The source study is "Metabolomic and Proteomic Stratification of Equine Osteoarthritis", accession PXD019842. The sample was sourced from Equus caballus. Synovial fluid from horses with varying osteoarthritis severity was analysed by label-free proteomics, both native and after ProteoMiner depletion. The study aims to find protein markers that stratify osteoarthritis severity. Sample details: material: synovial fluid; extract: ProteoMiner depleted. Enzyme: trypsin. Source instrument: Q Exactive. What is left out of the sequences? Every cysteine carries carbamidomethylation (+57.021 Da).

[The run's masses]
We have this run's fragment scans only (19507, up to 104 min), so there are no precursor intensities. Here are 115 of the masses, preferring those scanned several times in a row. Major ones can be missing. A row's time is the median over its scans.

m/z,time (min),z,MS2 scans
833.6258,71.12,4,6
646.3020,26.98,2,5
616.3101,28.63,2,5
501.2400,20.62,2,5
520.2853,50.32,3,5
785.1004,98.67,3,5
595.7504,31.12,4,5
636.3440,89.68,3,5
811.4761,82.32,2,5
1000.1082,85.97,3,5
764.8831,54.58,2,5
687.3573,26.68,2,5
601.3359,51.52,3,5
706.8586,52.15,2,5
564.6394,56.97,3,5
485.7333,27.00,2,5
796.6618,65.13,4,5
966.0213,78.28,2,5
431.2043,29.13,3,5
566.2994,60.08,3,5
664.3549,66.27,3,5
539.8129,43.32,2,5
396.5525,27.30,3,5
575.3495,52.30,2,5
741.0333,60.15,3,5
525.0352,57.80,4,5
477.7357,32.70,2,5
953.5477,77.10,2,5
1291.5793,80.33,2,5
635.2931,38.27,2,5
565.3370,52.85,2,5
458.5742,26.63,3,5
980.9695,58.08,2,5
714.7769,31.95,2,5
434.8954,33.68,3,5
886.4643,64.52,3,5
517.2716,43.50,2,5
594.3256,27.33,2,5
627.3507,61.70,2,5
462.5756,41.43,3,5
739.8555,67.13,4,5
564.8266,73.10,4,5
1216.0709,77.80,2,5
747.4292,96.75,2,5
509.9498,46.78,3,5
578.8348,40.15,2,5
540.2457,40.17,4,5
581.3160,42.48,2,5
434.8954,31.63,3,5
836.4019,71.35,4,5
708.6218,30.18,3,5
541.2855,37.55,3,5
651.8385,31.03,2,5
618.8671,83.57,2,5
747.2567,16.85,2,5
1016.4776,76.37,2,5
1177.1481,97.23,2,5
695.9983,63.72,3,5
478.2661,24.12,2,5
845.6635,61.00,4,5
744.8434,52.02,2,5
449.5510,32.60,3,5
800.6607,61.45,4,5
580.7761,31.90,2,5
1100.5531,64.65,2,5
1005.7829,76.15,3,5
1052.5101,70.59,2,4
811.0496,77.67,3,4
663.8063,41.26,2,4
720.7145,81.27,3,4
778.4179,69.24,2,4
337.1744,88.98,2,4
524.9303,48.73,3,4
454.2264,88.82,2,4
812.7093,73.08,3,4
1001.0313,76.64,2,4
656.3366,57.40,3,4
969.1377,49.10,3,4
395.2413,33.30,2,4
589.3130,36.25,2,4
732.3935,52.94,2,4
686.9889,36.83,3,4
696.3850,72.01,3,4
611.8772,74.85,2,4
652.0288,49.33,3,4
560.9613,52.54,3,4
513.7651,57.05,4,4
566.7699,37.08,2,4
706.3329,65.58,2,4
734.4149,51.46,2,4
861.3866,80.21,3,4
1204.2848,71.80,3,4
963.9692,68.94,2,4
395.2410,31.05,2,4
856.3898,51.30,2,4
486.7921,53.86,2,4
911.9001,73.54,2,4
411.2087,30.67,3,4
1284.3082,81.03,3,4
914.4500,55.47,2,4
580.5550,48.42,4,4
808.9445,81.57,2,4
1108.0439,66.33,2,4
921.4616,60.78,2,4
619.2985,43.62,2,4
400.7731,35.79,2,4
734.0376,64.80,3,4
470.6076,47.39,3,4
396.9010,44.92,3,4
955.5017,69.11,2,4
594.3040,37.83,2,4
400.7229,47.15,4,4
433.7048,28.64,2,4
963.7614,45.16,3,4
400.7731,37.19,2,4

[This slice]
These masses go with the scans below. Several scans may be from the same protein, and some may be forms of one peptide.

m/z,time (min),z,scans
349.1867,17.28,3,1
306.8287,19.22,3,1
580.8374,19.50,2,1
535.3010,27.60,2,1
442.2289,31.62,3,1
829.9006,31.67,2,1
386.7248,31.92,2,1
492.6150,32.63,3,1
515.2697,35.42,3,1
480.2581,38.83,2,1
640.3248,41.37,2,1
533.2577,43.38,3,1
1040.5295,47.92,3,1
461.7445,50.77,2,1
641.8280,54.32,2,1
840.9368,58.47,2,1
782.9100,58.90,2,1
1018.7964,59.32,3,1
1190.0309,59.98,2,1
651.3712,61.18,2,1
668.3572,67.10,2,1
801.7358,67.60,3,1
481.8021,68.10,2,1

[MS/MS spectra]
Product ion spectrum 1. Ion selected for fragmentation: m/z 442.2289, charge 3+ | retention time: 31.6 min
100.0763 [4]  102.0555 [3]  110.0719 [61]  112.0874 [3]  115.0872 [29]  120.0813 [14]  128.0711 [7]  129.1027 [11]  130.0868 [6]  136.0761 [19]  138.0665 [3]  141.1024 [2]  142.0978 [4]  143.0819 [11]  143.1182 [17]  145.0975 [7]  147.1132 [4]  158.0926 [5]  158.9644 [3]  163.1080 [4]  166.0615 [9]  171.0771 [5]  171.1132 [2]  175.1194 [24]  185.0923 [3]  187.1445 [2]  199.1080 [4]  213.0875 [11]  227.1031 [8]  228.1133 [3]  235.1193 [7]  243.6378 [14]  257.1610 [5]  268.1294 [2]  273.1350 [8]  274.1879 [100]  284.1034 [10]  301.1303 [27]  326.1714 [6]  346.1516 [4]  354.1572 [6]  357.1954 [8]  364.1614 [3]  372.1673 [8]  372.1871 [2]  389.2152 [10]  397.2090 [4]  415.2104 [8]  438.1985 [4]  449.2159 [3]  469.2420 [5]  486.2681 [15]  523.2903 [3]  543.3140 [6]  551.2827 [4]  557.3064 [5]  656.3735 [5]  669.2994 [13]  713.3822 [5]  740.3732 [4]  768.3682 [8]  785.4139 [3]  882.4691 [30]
Fragment annotation: 102.0555 [imm(E)], 110.0719 [imm(H)], 112.0874 [imm(R-17)], 115.0872 [a2], 136.0761 [imm(Y)], 143.0819 [b2], 143.1182 [internal VA-28], 158.0926 [y1-17], 171.1132 [internal VA], 175.1194 [y1], 185.0923 [internal PD-28], 199.1080 [internal PE-28], 213.0875 [internal PD], 227.1031 [internal PE], 235.1193 [internal HP], 243.6378 [y4^2], 257.1610 [y2-17], 273.1350 [internal YH-28], 274.1879 [y2], 301.1303 [internal YH], 326.1714 [internal PEV], 346.1516 [internal HPE-18], 364.1614 [internal HPE], 372.1673 [internal AYH], 372.1871 [y3-17], 389.2152 [y3], 397.2090 [internal PEVA], 469.2420 [y4-17], 486.2681 [y4], 557.3064 [y5], 656.3735 [y6], 669.2994 [b6], 740.3732 [a7], 768.3682 [b7], 785.4139 [y7], 882.4691 [y8]
Match: AAYHPEVAPDVR [99%]
Protein: Talin 1 (TLN1, A0A9L0T6A2)

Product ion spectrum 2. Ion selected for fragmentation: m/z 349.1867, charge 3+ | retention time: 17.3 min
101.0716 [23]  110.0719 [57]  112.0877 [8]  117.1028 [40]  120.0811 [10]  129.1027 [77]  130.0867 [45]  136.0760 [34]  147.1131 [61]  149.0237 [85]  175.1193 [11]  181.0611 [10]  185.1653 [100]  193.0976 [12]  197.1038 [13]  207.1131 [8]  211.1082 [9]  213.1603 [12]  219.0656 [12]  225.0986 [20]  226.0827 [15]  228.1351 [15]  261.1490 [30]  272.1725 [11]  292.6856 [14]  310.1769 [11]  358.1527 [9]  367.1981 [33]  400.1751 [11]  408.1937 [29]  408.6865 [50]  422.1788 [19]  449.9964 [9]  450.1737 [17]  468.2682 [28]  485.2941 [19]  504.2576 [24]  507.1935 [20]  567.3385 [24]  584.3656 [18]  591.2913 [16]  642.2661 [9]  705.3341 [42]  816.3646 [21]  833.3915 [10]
Fragment annotation: 101.0716 [imm(Q)], 110.0719 [imm(H)], 129.1027 [y1-18], 130.0867 [y1-17], 136.0760 [imm(Y)], 147.1131 [y1], 185.1653 [a2], 197.1038 [internal SH-28], 213.1603 [b2], 225.0986 [internal SH], 228.1351 [internal VQ], 310.1769 [y2], 358.1527 [internal HGY], 367.1981 [y3], 408.1937 [y7-18^2], 408.6865 [y7-17^2], 504.2576 [y4], 591.2913 [y5], 705.3341 [y6], 816.3646 [y7-17], 833.3915 [y7]
Match: IVQNSHGYK [99%]
Protein: UDP-glucose 6-dehydrogenase (UGDH, A0A3Q2HZR9)

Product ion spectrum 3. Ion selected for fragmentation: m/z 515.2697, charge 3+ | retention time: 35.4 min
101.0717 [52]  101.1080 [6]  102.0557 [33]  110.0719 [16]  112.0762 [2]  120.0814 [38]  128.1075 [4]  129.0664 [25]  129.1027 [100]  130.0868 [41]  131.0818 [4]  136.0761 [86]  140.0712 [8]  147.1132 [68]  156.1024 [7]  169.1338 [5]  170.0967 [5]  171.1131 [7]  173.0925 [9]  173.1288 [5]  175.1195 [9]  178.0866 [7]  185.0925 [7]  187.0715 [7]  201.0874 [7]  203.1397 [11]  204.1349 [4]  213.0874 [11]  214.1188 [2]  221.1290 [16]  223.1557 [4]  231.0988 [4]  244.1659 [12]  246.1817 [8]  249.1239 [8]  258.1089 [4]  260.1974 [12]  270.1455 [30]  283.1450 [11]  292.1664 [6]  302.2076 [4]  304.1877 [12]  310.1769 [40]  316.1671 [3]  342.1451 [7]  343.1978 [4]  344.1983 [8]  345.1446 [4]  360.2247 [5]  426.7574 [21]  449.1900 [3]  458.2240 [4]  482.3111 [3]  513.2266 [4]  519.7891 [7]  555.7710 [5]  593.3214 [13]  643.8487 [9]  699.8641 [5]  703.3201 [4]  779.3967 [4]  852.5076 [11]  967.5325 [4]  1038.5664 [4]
Fragment annotation: 101.0717 [a2], 101.1080 [imm(K)], 102.0557 [imm(E)], 110.0719 [imm(H)], 120.0814 [imm(F)], 129.0664 [b2], 129.1027 [y1-18], 130.0868 [y1-17], 147.1132 [y1], 258.1089 [b3], 260.1974 [y2], 426.7574 [y7^2], 519.7891 [y9^2], 593.3214 [y10^2], 643.8487 [y11^2], 852.5076 [y7], 967.5325 [y8], 1038.5664 [y9]
Match: GAETFADHREGILK [99%]
Protein: Talin 1 (TLN1, A0A9L0T6A2)

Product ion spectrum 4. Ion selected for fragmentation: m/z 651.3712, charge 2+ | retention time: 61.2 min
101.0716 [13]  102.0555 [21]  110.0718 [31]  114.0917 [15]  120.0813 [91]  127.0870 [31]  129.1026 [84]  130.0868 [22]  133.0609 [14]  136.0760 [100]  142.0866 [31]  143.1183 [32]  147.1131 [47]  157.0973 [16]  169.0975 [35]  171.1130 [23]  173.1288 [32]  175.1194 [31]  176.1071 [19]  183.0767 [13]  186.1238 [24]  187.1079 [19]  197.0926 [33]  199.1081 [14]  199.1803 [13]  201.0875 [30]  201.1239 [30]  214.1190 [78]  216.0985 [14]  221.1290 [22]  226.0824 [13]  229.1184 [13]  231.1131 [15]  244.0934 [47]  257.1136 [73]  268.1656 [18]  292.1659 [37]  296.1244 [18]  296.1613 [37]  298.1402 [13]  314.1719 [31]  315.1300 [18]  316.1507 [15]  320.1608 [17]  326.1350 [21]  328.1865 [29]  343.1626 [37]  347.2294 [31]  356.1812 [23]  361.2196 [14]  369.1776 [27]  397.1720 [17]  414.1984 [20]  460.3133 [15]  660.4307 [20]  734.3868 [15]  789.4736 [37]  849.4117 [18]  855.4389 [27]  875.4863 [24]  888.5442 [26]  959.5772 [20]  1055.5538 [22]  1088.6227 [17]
Fragment annotation: 102.0555 [imm(E)], 129.1026 [y1-18], 130.0868 [y1-17], 147.1131 [y1], 186.1238 [a2], 197.0926 [b2-17], 214.1190 [b2], 298.1402 [internal VES-18], 315.1300 [internal NEA], 316.1507 [internal VES], 326.1350 [b3-17], 343.1626 [b3], 347.2294 [y3], 397.1720 [b4-17], 414.1984 [b4], 460.3133 [y4], 660.4307 [y6], 789.4736 [y7], 888.5442 [y8], 959.5772 [y9], 1088.6227 [y10]
Match: VNEAVESLLSLK [99%]
Protein: Bifunctional glutamate/proline--tRNA ligase (EPRS1, A0A3Q2LSB2)

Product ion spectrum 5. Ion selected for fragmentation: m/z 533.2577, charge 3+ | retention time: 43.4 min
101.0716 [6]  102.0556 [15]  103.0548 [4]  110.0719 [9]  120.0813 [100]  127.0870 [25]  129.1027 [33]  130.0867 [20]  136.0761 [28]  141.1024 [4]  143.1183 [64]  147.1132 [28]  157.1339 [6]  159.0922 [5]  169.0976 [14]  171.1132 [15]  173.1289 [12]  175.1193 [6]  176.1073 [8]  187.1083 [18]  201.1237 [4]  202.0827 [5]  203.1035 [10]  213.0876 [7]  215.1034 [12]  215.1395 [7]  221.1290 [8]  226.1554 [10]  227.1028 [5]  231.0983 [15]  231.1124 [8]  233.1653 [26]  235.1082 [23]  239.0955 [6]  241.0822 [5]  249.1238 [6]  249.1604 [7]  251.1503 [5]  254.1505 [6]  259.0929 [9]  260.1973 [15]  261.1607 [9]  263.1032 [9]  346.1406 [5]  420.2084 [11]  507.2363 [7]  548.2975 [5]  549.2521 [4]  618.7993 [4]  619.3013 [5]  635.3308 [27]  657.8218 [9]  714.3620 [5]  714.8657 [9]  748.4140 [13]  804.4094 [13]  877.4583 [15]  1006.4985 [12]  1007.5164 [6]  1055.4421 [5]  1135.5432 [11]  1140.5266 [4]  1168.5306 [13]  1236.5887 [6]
Fragment annotation: 102.0556 [imm(E)], 120.0813 [imm(F)], 129.1027 [y1-18], 130.0867 [y1-17], 147.1132 [y1], 187.1083 [a2], 215.1034 [b2], 548.2975 [y4], 618.7993 [y10^2], 619.3013 [y10^2 M+1], 635.3308 [y5], 748.4140 [y6], 877.4583 [y7], 1006.4985 [y8], 1135.5432 [y9], 1236.5887 [y10]
Match: VDFTEEEISNMRK [99%]
Protein: IQ motif containing GTPase activating protein 2 (IQGAP2, F6V6L8)

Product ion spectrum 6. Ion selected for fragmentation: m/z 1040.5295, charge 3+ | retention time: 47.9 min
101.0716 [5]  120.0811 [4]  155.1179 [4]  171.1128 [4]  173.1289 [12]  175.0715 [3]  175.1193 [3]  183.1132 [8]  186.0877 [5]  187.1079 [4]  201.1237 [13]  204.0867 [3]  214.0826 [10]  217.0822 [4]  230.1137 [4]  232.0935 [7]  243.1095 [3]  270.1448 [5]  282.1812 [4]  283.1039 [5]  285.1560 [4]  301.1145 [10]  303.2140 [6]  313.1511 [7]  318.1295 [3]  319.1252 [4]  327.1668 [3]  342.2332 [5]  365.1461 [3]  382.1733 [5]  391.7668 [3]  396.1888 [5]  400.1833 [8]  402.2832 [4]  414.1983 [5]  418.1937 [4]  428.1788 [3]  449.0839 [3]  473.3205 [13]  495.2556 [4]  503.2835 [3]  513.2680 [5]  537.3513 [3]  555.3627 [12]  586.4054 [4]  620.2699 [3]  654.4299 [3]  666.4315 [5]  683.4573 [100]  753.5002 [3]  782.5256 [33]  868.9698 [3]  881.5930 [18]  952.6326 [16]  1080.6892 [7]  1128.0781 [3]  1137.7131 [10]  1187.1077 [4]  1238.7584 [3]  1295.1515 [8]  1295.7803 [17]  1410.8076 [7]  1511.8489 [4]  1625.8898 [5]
Fragment annotation: none made
Match: no confident match

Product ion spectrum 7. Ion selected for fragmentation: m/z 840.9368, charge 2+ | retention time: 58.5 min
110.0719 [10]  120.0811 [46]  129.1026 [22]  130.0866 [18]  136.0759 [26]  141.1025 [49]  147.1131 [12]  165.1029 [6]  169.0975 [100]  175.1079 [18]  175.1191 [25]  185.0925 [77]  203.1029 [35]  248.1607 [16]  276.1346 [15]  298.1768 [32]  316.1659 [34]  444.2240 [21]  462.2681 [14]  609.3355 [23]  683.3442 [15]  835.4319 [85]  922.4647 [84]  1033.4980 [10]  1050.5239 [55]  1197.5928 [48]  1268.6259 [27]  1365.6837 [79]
Fragment annotation: 120.0811 [imm(F)], 141.1025 [internal PA-28], 169.0975 [internal PA], 175.1079 [a2], 175.1191 [y1], 185.0925 [b2-18], 203.1029 [b2], 276.1346 [internal FQ], 298.1768 [b3-18], 316.1659 [internal PAF], 444.2240 [internal PAFQ], 462.2681 [y4], 609.3355 [y5], 683.3442 [y12^2], 835.4319 [y7], 922.4647 [y8], 1033.4980 [y9-17], 1050.5239 [y9], 1197.5928 [y10], 1268.6259 [y11], 1365.6837 [y12]
Match: TTLPAFQSPEFSVTR [99%]
Protein: Sorting nexin (SNX5, A0A9L0TA91)

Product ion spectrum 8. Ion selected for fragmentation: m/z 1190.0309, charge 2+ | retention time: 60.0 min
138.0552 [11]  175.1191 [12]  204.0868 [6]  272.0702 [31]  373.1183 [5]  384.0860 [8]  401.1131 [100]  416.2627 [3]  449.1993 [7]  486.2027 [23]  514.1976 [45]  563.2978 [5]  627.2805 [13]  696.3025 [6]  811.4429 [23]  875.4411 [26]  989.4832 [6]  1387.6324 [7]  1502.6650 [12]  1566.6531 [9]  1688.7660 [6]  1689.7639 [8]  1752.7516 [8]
Fragment annotation: 175.1191 [y1], 272.0702 [b2], 373.1183 [a3], 384.0860 [b3-17], 401.1131 [b3], 416.2627 [y3], 486.2027 [a4], 514.1976 [b4], 563.2978 [y4], 627.2805 [b5], 696.3025 [b6-18], 811.4429 [y7-64], 875.4411 [y7], 989.4832 [y8], 1387.6324 [y12-64], 1502.6650 [y13-64], 1566.6531 [y13], 1688.7660 [y15-64], 1689.7639 [y15-64 M+1], 1752.7516 [y15]
Match: CQ[Ammonia-loss]EILSVDCSTNNPSQM[Oxidation]QLR [70%]
Protein: Clusterin (CLU, Q29482), if the peptide is right

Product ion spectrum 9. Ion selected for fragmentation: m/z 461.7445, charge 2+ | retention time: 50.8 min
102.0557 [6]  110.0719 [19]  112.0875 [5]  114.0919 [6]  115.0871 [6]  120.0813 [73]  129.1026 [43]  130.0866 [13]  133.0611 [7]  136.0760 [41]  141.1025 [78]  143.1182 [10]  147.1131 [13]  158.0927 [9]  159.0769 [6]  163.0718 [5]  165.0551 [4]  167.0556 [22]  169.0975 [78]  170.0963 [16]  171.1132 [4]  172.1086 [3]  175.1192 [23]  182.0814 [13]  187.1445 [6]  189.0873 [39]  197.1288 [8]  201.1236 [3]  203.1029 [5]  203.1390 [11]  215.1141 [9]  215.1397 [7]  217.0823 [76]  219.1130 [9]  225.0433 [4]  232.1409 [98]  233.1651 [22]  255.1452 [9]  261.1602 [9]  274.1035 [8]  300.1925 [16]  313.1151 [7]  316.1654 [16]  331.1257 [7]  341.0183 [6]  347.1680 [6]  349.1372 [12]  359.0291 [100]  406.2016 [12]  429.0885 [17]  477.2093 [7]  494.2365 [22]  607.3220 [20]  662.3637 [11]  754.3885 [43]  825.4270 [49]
Fragment annotation: 112.0875 [imm(R-17)], 120.0813 [imm(F)], 141.1025 [a2], 158.0927 [y1-17], 169.0975 [b2], 175.1192 [y1], 215.1141 [y2-17], 219.1130 [internal AF], 232.1409 [y2], 233.1651 [internal FI-28], 261.1602 [internal FI], 316.1654 [b3], 347.1680 [y3], 477.2093 [y4-17], 494.2365 [y4], 607.3220 [y5], 754.3885 [y6], 825.4270 [y7]
Match: PAFIFDGR [99%]
Protein: UDP-glucose 6-dehydrogenase (UGDH, A0A3Q2HZR9)

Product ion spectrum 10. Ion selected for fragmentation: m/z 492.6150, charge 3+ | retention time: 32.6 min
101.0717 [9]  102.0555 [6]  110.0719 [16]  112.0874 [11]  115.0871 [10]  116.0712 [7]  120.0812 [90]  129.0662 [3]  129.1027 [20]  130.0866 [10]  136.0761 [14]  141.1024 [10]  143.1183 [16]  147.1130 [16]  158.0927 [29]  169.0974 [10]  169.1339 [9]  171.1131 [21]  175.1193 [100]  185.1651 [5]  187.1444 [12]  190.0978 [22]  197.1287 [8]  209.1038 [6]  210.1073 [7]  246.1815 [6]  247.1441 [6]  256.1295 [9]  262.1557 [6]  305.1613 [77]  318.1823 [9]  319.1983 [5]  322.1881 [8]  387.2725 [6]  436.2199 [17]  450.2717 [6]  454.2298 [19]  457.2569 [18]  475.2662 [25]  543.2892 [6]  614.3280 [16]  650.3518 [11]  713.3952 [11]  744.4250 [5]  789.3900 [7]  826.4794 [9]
Fragment annotation: 110.0719 [imm(H)], 129.1027 [y1-18], 130.0866 [y1-17], 141.1024 [a2], 147.1130 [y1], 169.0974 [b2], 256.1295 [b3], 319.1983 [y3], 436.2199 [b5-18], 454.2298 [b5], 543.2892 [y5], 614.3280 [y6], 650.3518 [b7], 713.3952 [y7], 826.4794 [y8]
Match: PASPTPVIVASHTAK [99%]
Protein: Coatomer subunit beta' (COPB2, A0A3Q2HN97)

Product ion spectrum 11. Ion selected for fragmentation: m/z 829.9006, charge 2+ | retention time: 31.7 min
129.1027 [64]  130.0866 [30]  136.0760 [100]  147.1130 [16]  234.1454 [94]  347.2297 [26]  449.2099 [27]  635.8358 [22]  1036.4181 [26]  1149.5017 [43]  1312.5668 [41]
Fragment annotation: 129.1027 [y1-18], 130.0866 [y1-17], 136.0760 [imm(Y)], 147.1130 [y1], 234.1454 [y2], 347.2297 [y3], 635.8358 [y11^2], 1036.4181 [b10], 1149.5017 [b11], 1312.5668 [b12]
Match: DTGDTRESSSIYISK [90%]
Protein: UDP-glucose 6-dehydrogenase (UGDH, A0A3Q2HZR9)

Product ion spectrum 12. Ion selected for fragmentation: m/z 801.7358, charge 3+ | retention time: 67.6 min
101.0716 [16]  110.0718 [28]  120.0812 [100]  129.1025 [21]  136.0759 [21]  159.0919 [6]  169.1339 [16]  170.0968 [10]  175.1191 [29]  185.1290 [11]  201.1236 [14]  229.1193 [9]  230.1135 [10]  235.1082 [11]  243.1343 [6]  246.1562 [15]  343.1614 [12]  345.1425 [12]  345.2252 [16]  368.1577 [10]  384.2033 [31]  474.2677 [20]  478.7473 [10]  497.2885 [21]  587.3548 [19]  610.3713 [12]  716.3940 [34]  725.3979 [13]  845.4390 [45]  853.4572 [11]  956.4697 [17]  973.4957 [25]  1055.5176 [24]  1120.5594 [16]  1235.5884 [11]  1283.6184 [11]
Fragment annotation: 101.0716 [imm(Q)], 110.0718 [imm(H)], 120.0812 [imm(F)], 175.1191 [y1], 201.1236 [internal LD-28], 229.1193 [internal LD], 243.1343 [internal EL], 246.1562 [y2], 345.2252 [y3], 384.2033 [b3], 474.2677 [y4], 497.2885 [b4], 587.3548 [y5], 610.3713 [b5], 716.3940 [y6], 725.3979 [b6], 845.4390 [y7], 853.4572 [b7], 956.4697 [y8-17], 973.4957 [y8], 1055.5176 [b9], 1120.5594 [y9], 1235.5884 [y10], 1283.6184 [b11]
Match: FVHLLDQSDLDFQEELEVAR [99%]
Protein: IQ motif containing GTPase activating protein 2 (IQGAP2, F6V6L8)

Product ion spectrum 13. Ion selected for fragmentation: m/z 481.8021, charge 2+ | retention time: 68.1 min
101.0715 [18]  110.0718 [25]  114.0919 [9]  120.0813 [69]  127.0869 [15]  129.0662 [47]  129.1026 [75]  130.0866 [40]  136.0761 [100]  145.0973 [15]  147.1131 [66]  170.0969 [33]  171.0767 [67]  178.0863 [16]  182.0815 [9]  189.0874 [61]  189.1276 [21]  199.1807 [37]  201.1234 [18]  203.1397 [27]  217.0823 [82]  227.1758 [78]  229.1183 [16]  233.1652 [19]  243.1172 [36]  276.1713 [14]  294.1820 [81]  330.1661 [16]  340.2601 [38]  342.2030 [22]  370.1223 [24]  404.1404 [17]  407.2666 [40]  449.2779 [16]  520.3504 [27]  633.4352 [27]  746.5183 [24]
Fragment annotation: 120.0813 [imm(F)], 129.1026 [y1-18], 130.0866 [y1-17], 147.1131 [y1], 189.0874 [a2], 217.0823 [b2], 276.1713 [y2-18], 294.1820 [y2], 330.1661 [b3], 340.2601 [internal LLI], 342.2030 [internal DLL], 407.2666 [y3], 520.3504 [y4], 633.4352 [y5], 746.5183 [y6]
Match: TDLLILFK [99%]
Protein: La ribonucleoprotein (SSB, A0A9L0S4G1)

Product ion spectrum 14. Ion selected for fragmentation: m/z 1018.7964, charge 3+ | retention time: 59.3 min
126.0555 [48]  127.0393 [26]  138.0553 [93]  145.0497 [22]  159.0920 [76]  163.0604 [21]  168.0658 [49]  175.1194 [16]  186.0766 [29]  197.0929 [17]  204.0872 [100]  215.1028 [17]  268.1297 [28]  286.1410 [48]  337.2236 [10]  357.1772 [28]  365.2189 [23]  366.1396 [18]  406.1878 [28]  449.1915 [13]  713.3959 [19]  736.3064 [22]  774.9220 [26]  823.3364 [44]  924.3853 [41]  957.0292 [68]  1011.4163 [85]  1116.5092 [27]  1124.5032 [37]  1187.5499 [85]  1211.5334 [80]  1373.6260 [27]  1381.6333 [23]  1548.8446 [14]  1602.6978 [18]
Fragment annotation: 159.0920 [imm(W)], 175.1194 [y1], 197.0929 [b2-18], 215.1028 [b2], 268.1297 [b3-18], 286.1410 [b3], 357.1772 [b4], 406.1878 [y3], 713.3959 [b7], 736.3064 [y6], 823.3364 [y7], 924.3853 [y8], 1011.4163 [y9], 1116.5092 [b10], 1124.5032 [y10], 1187.5499 [b11], 1211.5334 [y11], 1373.6260 [b12], 1381.6333 [y13], 1602.6978 [b14]
Match: [Acetyl]-ATAASLRDCQAWNDAGLSLSTSSNEACR [99%]
Protein: Tetratricopeptide repeat protein 38 (TTC38, A0A9L0TIW2)

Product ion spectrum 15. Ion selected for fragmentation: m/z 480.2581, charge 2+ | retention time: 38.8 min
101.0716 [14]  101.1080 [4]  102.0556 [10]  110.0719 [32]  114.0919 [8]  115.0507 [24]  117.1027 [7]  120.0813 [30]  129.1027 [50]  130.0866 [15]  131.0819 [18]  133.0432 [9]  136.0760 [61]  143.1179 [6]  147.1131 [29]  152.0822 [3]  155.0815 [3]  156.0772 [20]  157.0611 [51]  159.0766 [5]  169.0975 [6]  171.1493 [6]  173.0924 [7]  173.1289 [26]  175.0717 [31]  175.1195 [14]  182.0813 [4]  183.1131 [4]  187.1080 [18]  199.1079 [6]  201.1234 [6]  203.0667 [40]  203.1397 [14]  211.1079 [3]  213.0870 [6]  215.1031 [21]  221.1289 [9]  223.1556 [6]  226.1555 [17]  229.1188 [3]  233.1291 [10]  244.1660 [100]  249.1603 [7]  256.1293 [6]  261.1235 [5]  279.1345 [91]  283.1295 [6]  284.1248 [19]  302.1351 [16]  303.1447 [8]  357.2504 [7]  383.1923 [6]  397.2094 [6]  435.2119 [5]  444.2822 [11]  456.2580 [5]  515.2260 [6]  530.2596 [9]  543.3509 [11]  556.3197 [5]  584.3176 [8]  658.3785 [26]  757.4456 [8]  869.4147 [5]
Fragment annotation: 101.1080 [imm(K)], 129.1027 [y1-18], 130.0866 [y1-17], 147.1131 [y1], 175.0717 [a2], 203.0667 [b2], 226.1555 [y2-18], 244.1660 [y2], 284.1248 [b3-18], 302.1351 [b3], 357.2504 [y3], 444.2822 [y4], 543.3509 [y5], 658.3785 [y6], 757.4456 [y7]
Match: SDVDVSLPK [99%]
Protein: AHNAK nucleoprotein (AHNAK, A0A3Q2HJF2)

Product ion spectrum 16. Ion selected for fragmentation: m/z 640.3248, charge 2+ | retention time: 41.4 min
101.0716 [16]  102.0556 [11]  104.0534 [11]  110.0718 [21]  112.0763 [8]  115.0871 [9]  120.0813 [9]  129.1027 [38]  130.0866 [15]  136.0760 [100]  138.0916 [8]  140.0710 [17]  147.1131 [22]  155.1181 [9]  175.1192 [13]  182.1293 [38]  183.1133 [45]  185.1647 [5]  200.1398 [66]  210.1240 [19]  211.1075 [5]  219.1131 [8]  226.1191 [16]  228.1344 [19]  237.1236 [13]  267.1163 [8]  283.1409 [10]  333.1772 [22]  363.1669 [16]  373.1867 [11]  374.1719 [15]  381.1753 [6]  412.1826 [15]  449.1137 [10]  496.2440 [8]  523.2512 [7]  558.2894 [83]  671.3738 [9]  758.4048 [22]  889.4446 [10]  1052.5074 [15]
Fragment annotation: 101.0716 [a1], 102.0556 [imm(E)], 104.0534 [imm(M)], 129.1027 [y1-18], 130.0866 [y1-17], 136.0760 [imm(Y)], 147.1131 [y1], 200.1398 [a2], 210.1240 [b2-18], 211.1075 [b2-17], 226.1191 [internal PQ], 228.1344 [b2], 283.1409 [internal PQG], 333.1772 [y3], 373.1867 [b3-18], 374.1719 [b3-17], 412.1826 [internal PQGE], 558.2894 [y5], 671.3738 [y6], 758.4048 [y7], 889.4446 [y8], 1052.5074 [y9]
Match: QVYMSLPQGEK [99%]
Protein: Glutamine synthetase (GLUL, A0A9L0SUV0)

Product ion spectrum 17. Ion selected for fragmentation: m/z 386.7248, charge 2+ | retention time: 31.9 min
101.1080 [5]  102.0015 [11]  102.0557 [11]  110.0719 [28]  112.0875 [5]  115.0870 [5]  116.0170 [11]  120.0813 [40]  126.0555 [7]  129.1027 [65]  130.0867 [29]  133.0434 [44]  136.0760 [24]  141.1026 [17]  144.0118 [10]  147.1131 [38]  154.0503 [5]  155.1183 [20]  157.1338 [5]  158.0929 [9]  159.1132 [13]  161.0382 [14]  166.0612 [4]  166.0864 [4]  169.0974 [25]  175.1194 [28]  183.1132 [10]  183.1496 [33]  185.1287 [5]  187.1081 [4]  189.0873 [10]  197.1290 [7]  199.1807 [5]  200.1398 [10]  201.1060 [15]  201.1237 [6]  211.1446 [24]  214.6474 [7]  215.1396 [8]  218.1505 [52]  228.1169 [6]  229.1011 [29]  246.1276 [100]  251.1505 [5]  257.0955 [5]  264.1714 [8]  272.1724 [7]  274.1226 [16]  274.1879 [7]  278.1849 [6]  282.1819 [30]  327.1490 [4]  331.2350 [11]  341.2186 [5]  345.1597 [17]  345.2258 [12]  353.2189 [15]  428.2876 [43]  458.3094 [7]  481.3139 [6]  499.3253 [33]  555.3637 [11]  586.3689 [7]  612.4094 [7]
Fragment annotation: 101.1080 [imm(K)], 129.1027 [y1-18], 130.0867 [y1-17], 133.0434 [a1], 147.1131 [y1], 200.1398 [y2-18], 201.1237 [y2-17], 214.6474 [y4^2], 218.1505 [y2], 246.1276 [a2], 274.1226 [b2], 282.1819 [internal LAP], 327.1490 [b3-18], 331.2350 [y3], 345.1597 [b3], 353.2189 [internal APLA], 428.2876 [y4], 499.3253 [y5], 612.4094 [y6]
Match: CLAPLAK [99%]
Protein: Glyceraldehyde-3-phosphate dehydrogenase (GAPDH, A0A9L0SCR2)

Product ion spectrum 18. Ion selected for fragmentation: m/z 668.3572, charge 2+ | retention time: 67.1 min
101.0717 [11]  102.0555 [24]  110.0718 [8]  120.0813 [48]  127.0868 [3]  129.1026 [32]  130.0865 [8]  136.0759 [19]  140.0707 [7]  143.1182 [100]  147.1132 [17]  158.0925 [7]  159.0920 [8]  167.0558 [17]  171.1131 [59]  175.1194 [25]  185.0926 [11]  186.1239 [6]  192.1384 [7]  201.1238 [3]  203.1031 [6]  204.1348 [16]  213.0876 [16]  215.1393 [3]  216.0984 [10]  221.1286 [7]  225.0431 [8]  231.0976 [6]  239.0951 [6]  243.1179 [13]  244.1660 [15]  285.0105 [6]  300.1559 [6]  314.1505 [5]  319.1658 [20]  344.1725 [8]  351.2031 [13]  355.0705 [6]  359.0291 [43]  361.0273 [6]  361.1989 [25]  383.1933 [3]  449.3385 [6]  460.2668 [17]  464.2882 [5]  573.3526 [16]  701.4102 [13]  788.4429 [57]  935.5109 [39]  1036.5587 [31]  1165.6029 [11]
Fragment annotation: 101.0717 [imm(Q)], 102.0555 [imm(E)], 120.0813 [imm(F)], 143.1182 [a2], 158.0925 [y1-17], 159.0920 [imm(W)], 171.1131 [b2], 175.1194 [y1], 203.1031 [internal ET-28], 213.0876 [internal ET-18], 216.0984 [internal SQ], 231.0976 [internal ET], 300.1559 [b3], 344.1725 [y2-17], 361.1989 [y2], 383.1933 [b4-18], 460.2668 [y3], 573.3526 [y4], 701.4102 [y5], 788.4429 [y6], 935.5109 [y7], 1036.5587 [y8], 1165.6029 [y9]
Match: GLETFSQLVWR [99%]
Protein: Beta-hexosaminidase (HEXA, A0A5F5PPC4)

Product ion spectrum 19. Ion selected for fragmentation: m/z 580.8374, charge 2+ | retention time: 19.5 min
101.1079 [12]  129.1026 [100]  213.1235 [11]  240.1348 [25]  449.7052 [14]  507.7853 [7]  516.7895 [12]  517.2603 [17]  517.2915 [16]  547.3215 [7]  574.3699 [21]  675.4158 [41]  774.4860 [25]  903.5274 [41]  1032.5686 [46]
Fragment annotation: 101.1079 [a1], 129.1026 [y1-18], 240.1348 [b2-18], 507.7853 [b9^2], 516.7895 [y9^2], 574.3699 [y5], 675.4158 [y6], 774.4860 [y7], 903.5274 [y8], 1032.5686 [y9]
Match: KEEVTGTLRK [99%]
Protein: Talin 1 (TLN1, A0A9L0T6A2)

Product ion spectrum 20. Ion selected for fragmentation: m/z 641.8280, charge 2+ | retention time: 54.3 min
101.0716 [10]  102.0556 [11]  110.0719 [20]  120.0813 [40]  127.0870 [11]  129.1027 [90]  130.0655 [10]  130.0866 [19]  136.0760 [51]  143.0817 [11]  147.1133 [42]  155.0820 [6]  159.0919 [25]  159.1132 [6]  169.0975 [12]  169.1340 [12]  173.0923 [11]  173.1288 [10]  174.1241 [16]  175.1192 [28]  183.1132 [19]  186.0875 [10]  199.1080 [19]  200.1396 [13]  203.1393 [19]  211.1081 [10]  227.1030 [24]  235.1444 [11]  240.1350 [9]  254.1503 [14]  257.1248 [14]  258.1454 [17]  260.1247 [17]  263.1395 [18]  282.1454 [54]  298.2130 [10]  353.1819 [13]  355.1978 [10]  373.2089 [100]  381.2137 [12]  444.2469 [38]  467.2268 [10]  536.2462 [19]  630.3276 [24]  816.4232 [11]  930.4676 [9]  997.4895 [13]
Fragment annotation: 101.0716 [imm(Q)], 102.0556 [imm(E)], 129.1027 [y1-18], 130.0866 [y1-17], 143.0817 [internal AA], 147.1133 [y1], 159.0919 [imm(W)], 169.0975 [internal AP], 183.1132 [a2], 186.0875 [internal AN], 199.1080 [internal PE-28], 211.1081 [b2], 227.1030 [internal PE], 254.1503 [a3], 257.1248 [internal AAN], 258.1454 [y2-18], 282.1454 [b3], 353.1819 [b4], 355.1978 [y3-18], 373.2089 [y3], 444.2469 [y4], 467.2268 [b5], 536.2462 [b6-18], 630.3276 [y5], 816.4232 [y7], 930.4676 [y8]
Match: [Gln->pyro-Glu]-QVAANSVWAPEK [99%]
Protein: Complement C1s subcomponent (C1S, A0A9L0SXE9)

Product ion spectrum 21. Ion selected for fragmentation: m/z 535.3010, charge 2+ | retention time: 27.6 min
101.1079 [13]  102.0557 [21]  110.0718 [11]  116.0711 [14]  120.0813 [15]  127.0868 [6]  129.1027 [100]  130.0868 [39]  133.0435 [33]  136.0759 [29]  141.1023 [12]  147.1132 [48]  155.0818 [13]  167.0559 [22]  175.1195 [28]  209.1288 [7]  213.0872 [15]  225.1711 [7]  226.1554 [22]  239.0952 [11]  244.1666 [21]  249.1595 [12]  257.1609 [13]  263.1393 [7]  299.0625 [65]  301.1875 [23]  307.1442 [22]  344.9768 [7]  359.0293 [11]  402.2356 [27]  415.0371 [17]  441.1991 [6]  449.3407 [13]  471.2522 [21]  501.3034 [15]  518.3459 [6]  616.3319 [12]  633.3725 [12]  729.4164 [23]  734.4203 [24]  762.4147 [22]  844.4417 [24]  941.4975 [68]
Fragment annotation: 101.1079 [a1], 129.1027 [y1-18], 130.0868 [y1-17], 147.1132 [y1], 209.1288 [b2-17], 226.1554 [b2], 244.1666 [y2], 301.1875 [y3], 402.2356 [y4], 441.1991 [internal PDID], 471.2522 [y9^2], 501.3034 [y5], 616.3319 [y6], 729.4164 [y7], 844.4417 [y8], 941.4975 [y9]
Match: KPDIDVTGPK [99%]
Protein: AHNAK nucleoprotein (AHNAK, A0A3Q2HJF2)

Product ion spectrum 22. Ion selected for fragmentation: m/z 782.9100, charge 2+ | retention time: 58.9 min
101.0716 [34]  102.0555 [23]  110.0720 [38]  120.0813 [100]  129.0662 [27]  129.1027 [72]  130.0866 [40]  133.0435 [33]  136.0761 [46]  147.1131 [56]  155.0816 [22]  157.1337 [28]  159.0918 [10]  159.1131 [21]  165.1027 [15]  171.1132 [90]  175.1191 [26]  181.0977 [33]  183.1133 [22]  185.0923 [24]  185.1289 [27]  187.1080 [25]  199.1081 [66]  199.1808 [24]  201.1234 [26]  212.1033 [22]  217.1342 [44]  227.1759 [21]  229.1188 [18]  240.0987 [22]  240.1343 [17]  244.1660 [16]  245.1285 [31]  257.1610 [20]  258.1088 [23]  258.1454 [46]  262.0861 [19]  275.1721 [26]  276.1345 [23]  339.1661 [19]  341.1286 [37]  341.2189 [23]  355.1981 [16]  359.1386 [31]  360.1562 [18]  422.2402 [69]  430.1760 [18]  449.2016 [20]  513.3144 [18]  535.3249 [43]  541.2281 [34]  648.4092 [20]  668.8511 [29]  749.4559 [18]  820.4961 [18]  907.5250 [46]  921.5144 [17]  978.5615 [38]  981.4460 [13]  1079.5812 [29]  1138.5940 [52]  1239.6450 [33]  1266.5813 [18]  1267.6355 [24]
Fragment annotation: 101.0716 [imm(Q)], 120.0813 [imm(F)], 129.1027 [y1-18], 130.0866 [y1-17], 133.0435 [imm(C(cam))], 147.1131 [y1], 201.1234 [a2], 229.1188 [b2], 257.1610 [y2-18], 258.1454 [y2-17], 275.1721 [y2], 341.1286 [internal PTC-18], 359.1386 [internal PTC], 422.2402 [y3], 430.1760 [internal PTCA], 535.3249 [y4], 648.4092 [y5], 668.8511 [y12^2], 749.4559 [y6], 820.4961 [y7], 907.5250 [y8], 978.5615 [y9], 1138.5940 [y10], 1239.6450 [y11]
Match: LDPTCASATLLFQK [99%]
Protein: Xanthine dehydrogenase/oxidase (LOC100054601, A0A3Q2H3V8)

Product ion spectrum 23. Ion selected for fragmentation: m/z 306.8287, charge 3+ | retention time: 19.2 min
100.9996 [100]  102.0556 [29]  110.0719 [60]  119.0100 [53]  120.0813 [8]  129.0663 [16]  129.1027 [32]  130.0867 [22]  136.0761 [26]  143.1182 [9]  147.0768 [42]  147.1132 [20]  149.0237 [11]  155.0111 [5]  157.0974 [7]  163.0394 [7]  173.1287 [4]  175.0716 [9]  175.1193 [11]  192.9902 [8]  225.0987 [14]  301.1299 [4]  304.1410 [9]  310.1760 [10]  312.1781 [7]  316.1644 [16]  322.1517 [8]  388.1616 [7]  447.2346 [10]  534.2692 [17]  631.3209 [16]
Fragment annotation: 110.0719 [imm(H)], 129.1027 [y1-18], 130.0867 [y1-17], 136.0761 [imm(Y)], 147.0768 [y2-17^2], 147.1132 [y1], 173.1287 [a2], 175.0716 [internal SS], 225.0987 [internal SH], 301.1299 [internal HY], 304.1410 [internal PSH-18], 310.1760 [y2], 316.1644 [y5^2], 322.1517 [internal PSH], 388.1616 [internal SHY], 447.2346 [y3], 534.2692 [y4], 631.3209 [y5]
Match: LSSPSHYK [99%]
Protein: Interferon induced protein with tetratricopeptide repeats 5 (IFIT5, A0A9L0TSZ4)

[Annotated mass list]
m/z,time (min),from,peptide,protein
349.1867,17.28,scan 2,IVQNSHGYK,UGDH
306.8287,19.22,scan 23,LSSPSHYK,IFIT5
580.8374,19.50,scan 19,KEEVTGTLRK,TLN1
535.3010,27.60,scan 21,KPDIDVTGPK,AHNAK
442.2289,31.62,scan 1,AAYHPEVAPDVR,TLN1
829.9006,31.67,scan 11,DTGDTRESSSIYISK,UGDH
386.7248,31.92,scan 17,CLAPLAK,GAPDH
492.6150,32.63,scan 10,PASPTPVIVASHTAK,COPB2
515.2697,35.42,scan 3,GAETFADHREGILK,TLN1
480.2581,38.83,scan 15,SDVDVSLPK,AHNAK
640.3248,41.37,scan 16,QVYMSLPQGEK,GLUL
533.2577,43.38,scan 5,VDFTEEEISNMRK,IQGAP2
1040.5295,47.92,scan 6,unknown,-
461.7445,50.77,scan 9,PAFIFDGR,UGDH
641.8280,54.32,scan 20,[Gln->pyro-Glu]-QVAANSVWAPEK,C1S
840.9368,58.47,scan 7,TTLPAFQSPEFSVTR,SNX5
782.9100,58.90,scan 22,LDPTCASATLLFQK,Xanthine dehydrogenase/oxidase (A0A3Q2H3V8)
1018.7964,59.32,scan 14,[Acetyl]-ATAASLRDCQAWNDAGLSLSTSSNEACR,TTC38
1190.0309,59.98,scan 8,CQ[Ammonia-loss]EILSVDCSTNNPSQM[Oxidation]QLR (uncertain),"CLU, if the peptide is right"
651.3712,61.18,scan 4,VNEAVESLLSLK,EPRS1
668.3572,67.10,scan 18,GLETFSQLVWR,HEXA
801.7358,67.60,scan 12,FVHLLDQSDLDFQEELEVAR,IQGAP2
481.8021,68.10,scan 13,TDLLILFK,SSB

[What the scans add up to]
- Scans 1, 3 and 19: 3 peptides of Talin 1 (TLN1, A0A9L0T6A2). These scans cover residues 138-147, 2008-2021 and 2222-2233 of its 2644 residues.
- Scans 2, 9 and 11: 3 peptides of UDP-glucose 6-dehydrogenase (UGDH, A0A3Q2HZR9). These scans cover residues 125-133, 350-364 and 444-451 of its 503 residues.
- Scans 5 and 12: 2 peptides of IQ motif containing GTPase activating protein 2 (IQGAP2, F6V6L8). These scans cover residues 170-182 and 786-805 of its 1574 residues.
- Scans 15 and 21: 2 peptides of AHNAK nucleoprotein (AHNAK, A0A3Q2HJF2). These scans cover residues 3364-3373 and 4390-4398 of its 5885 residues.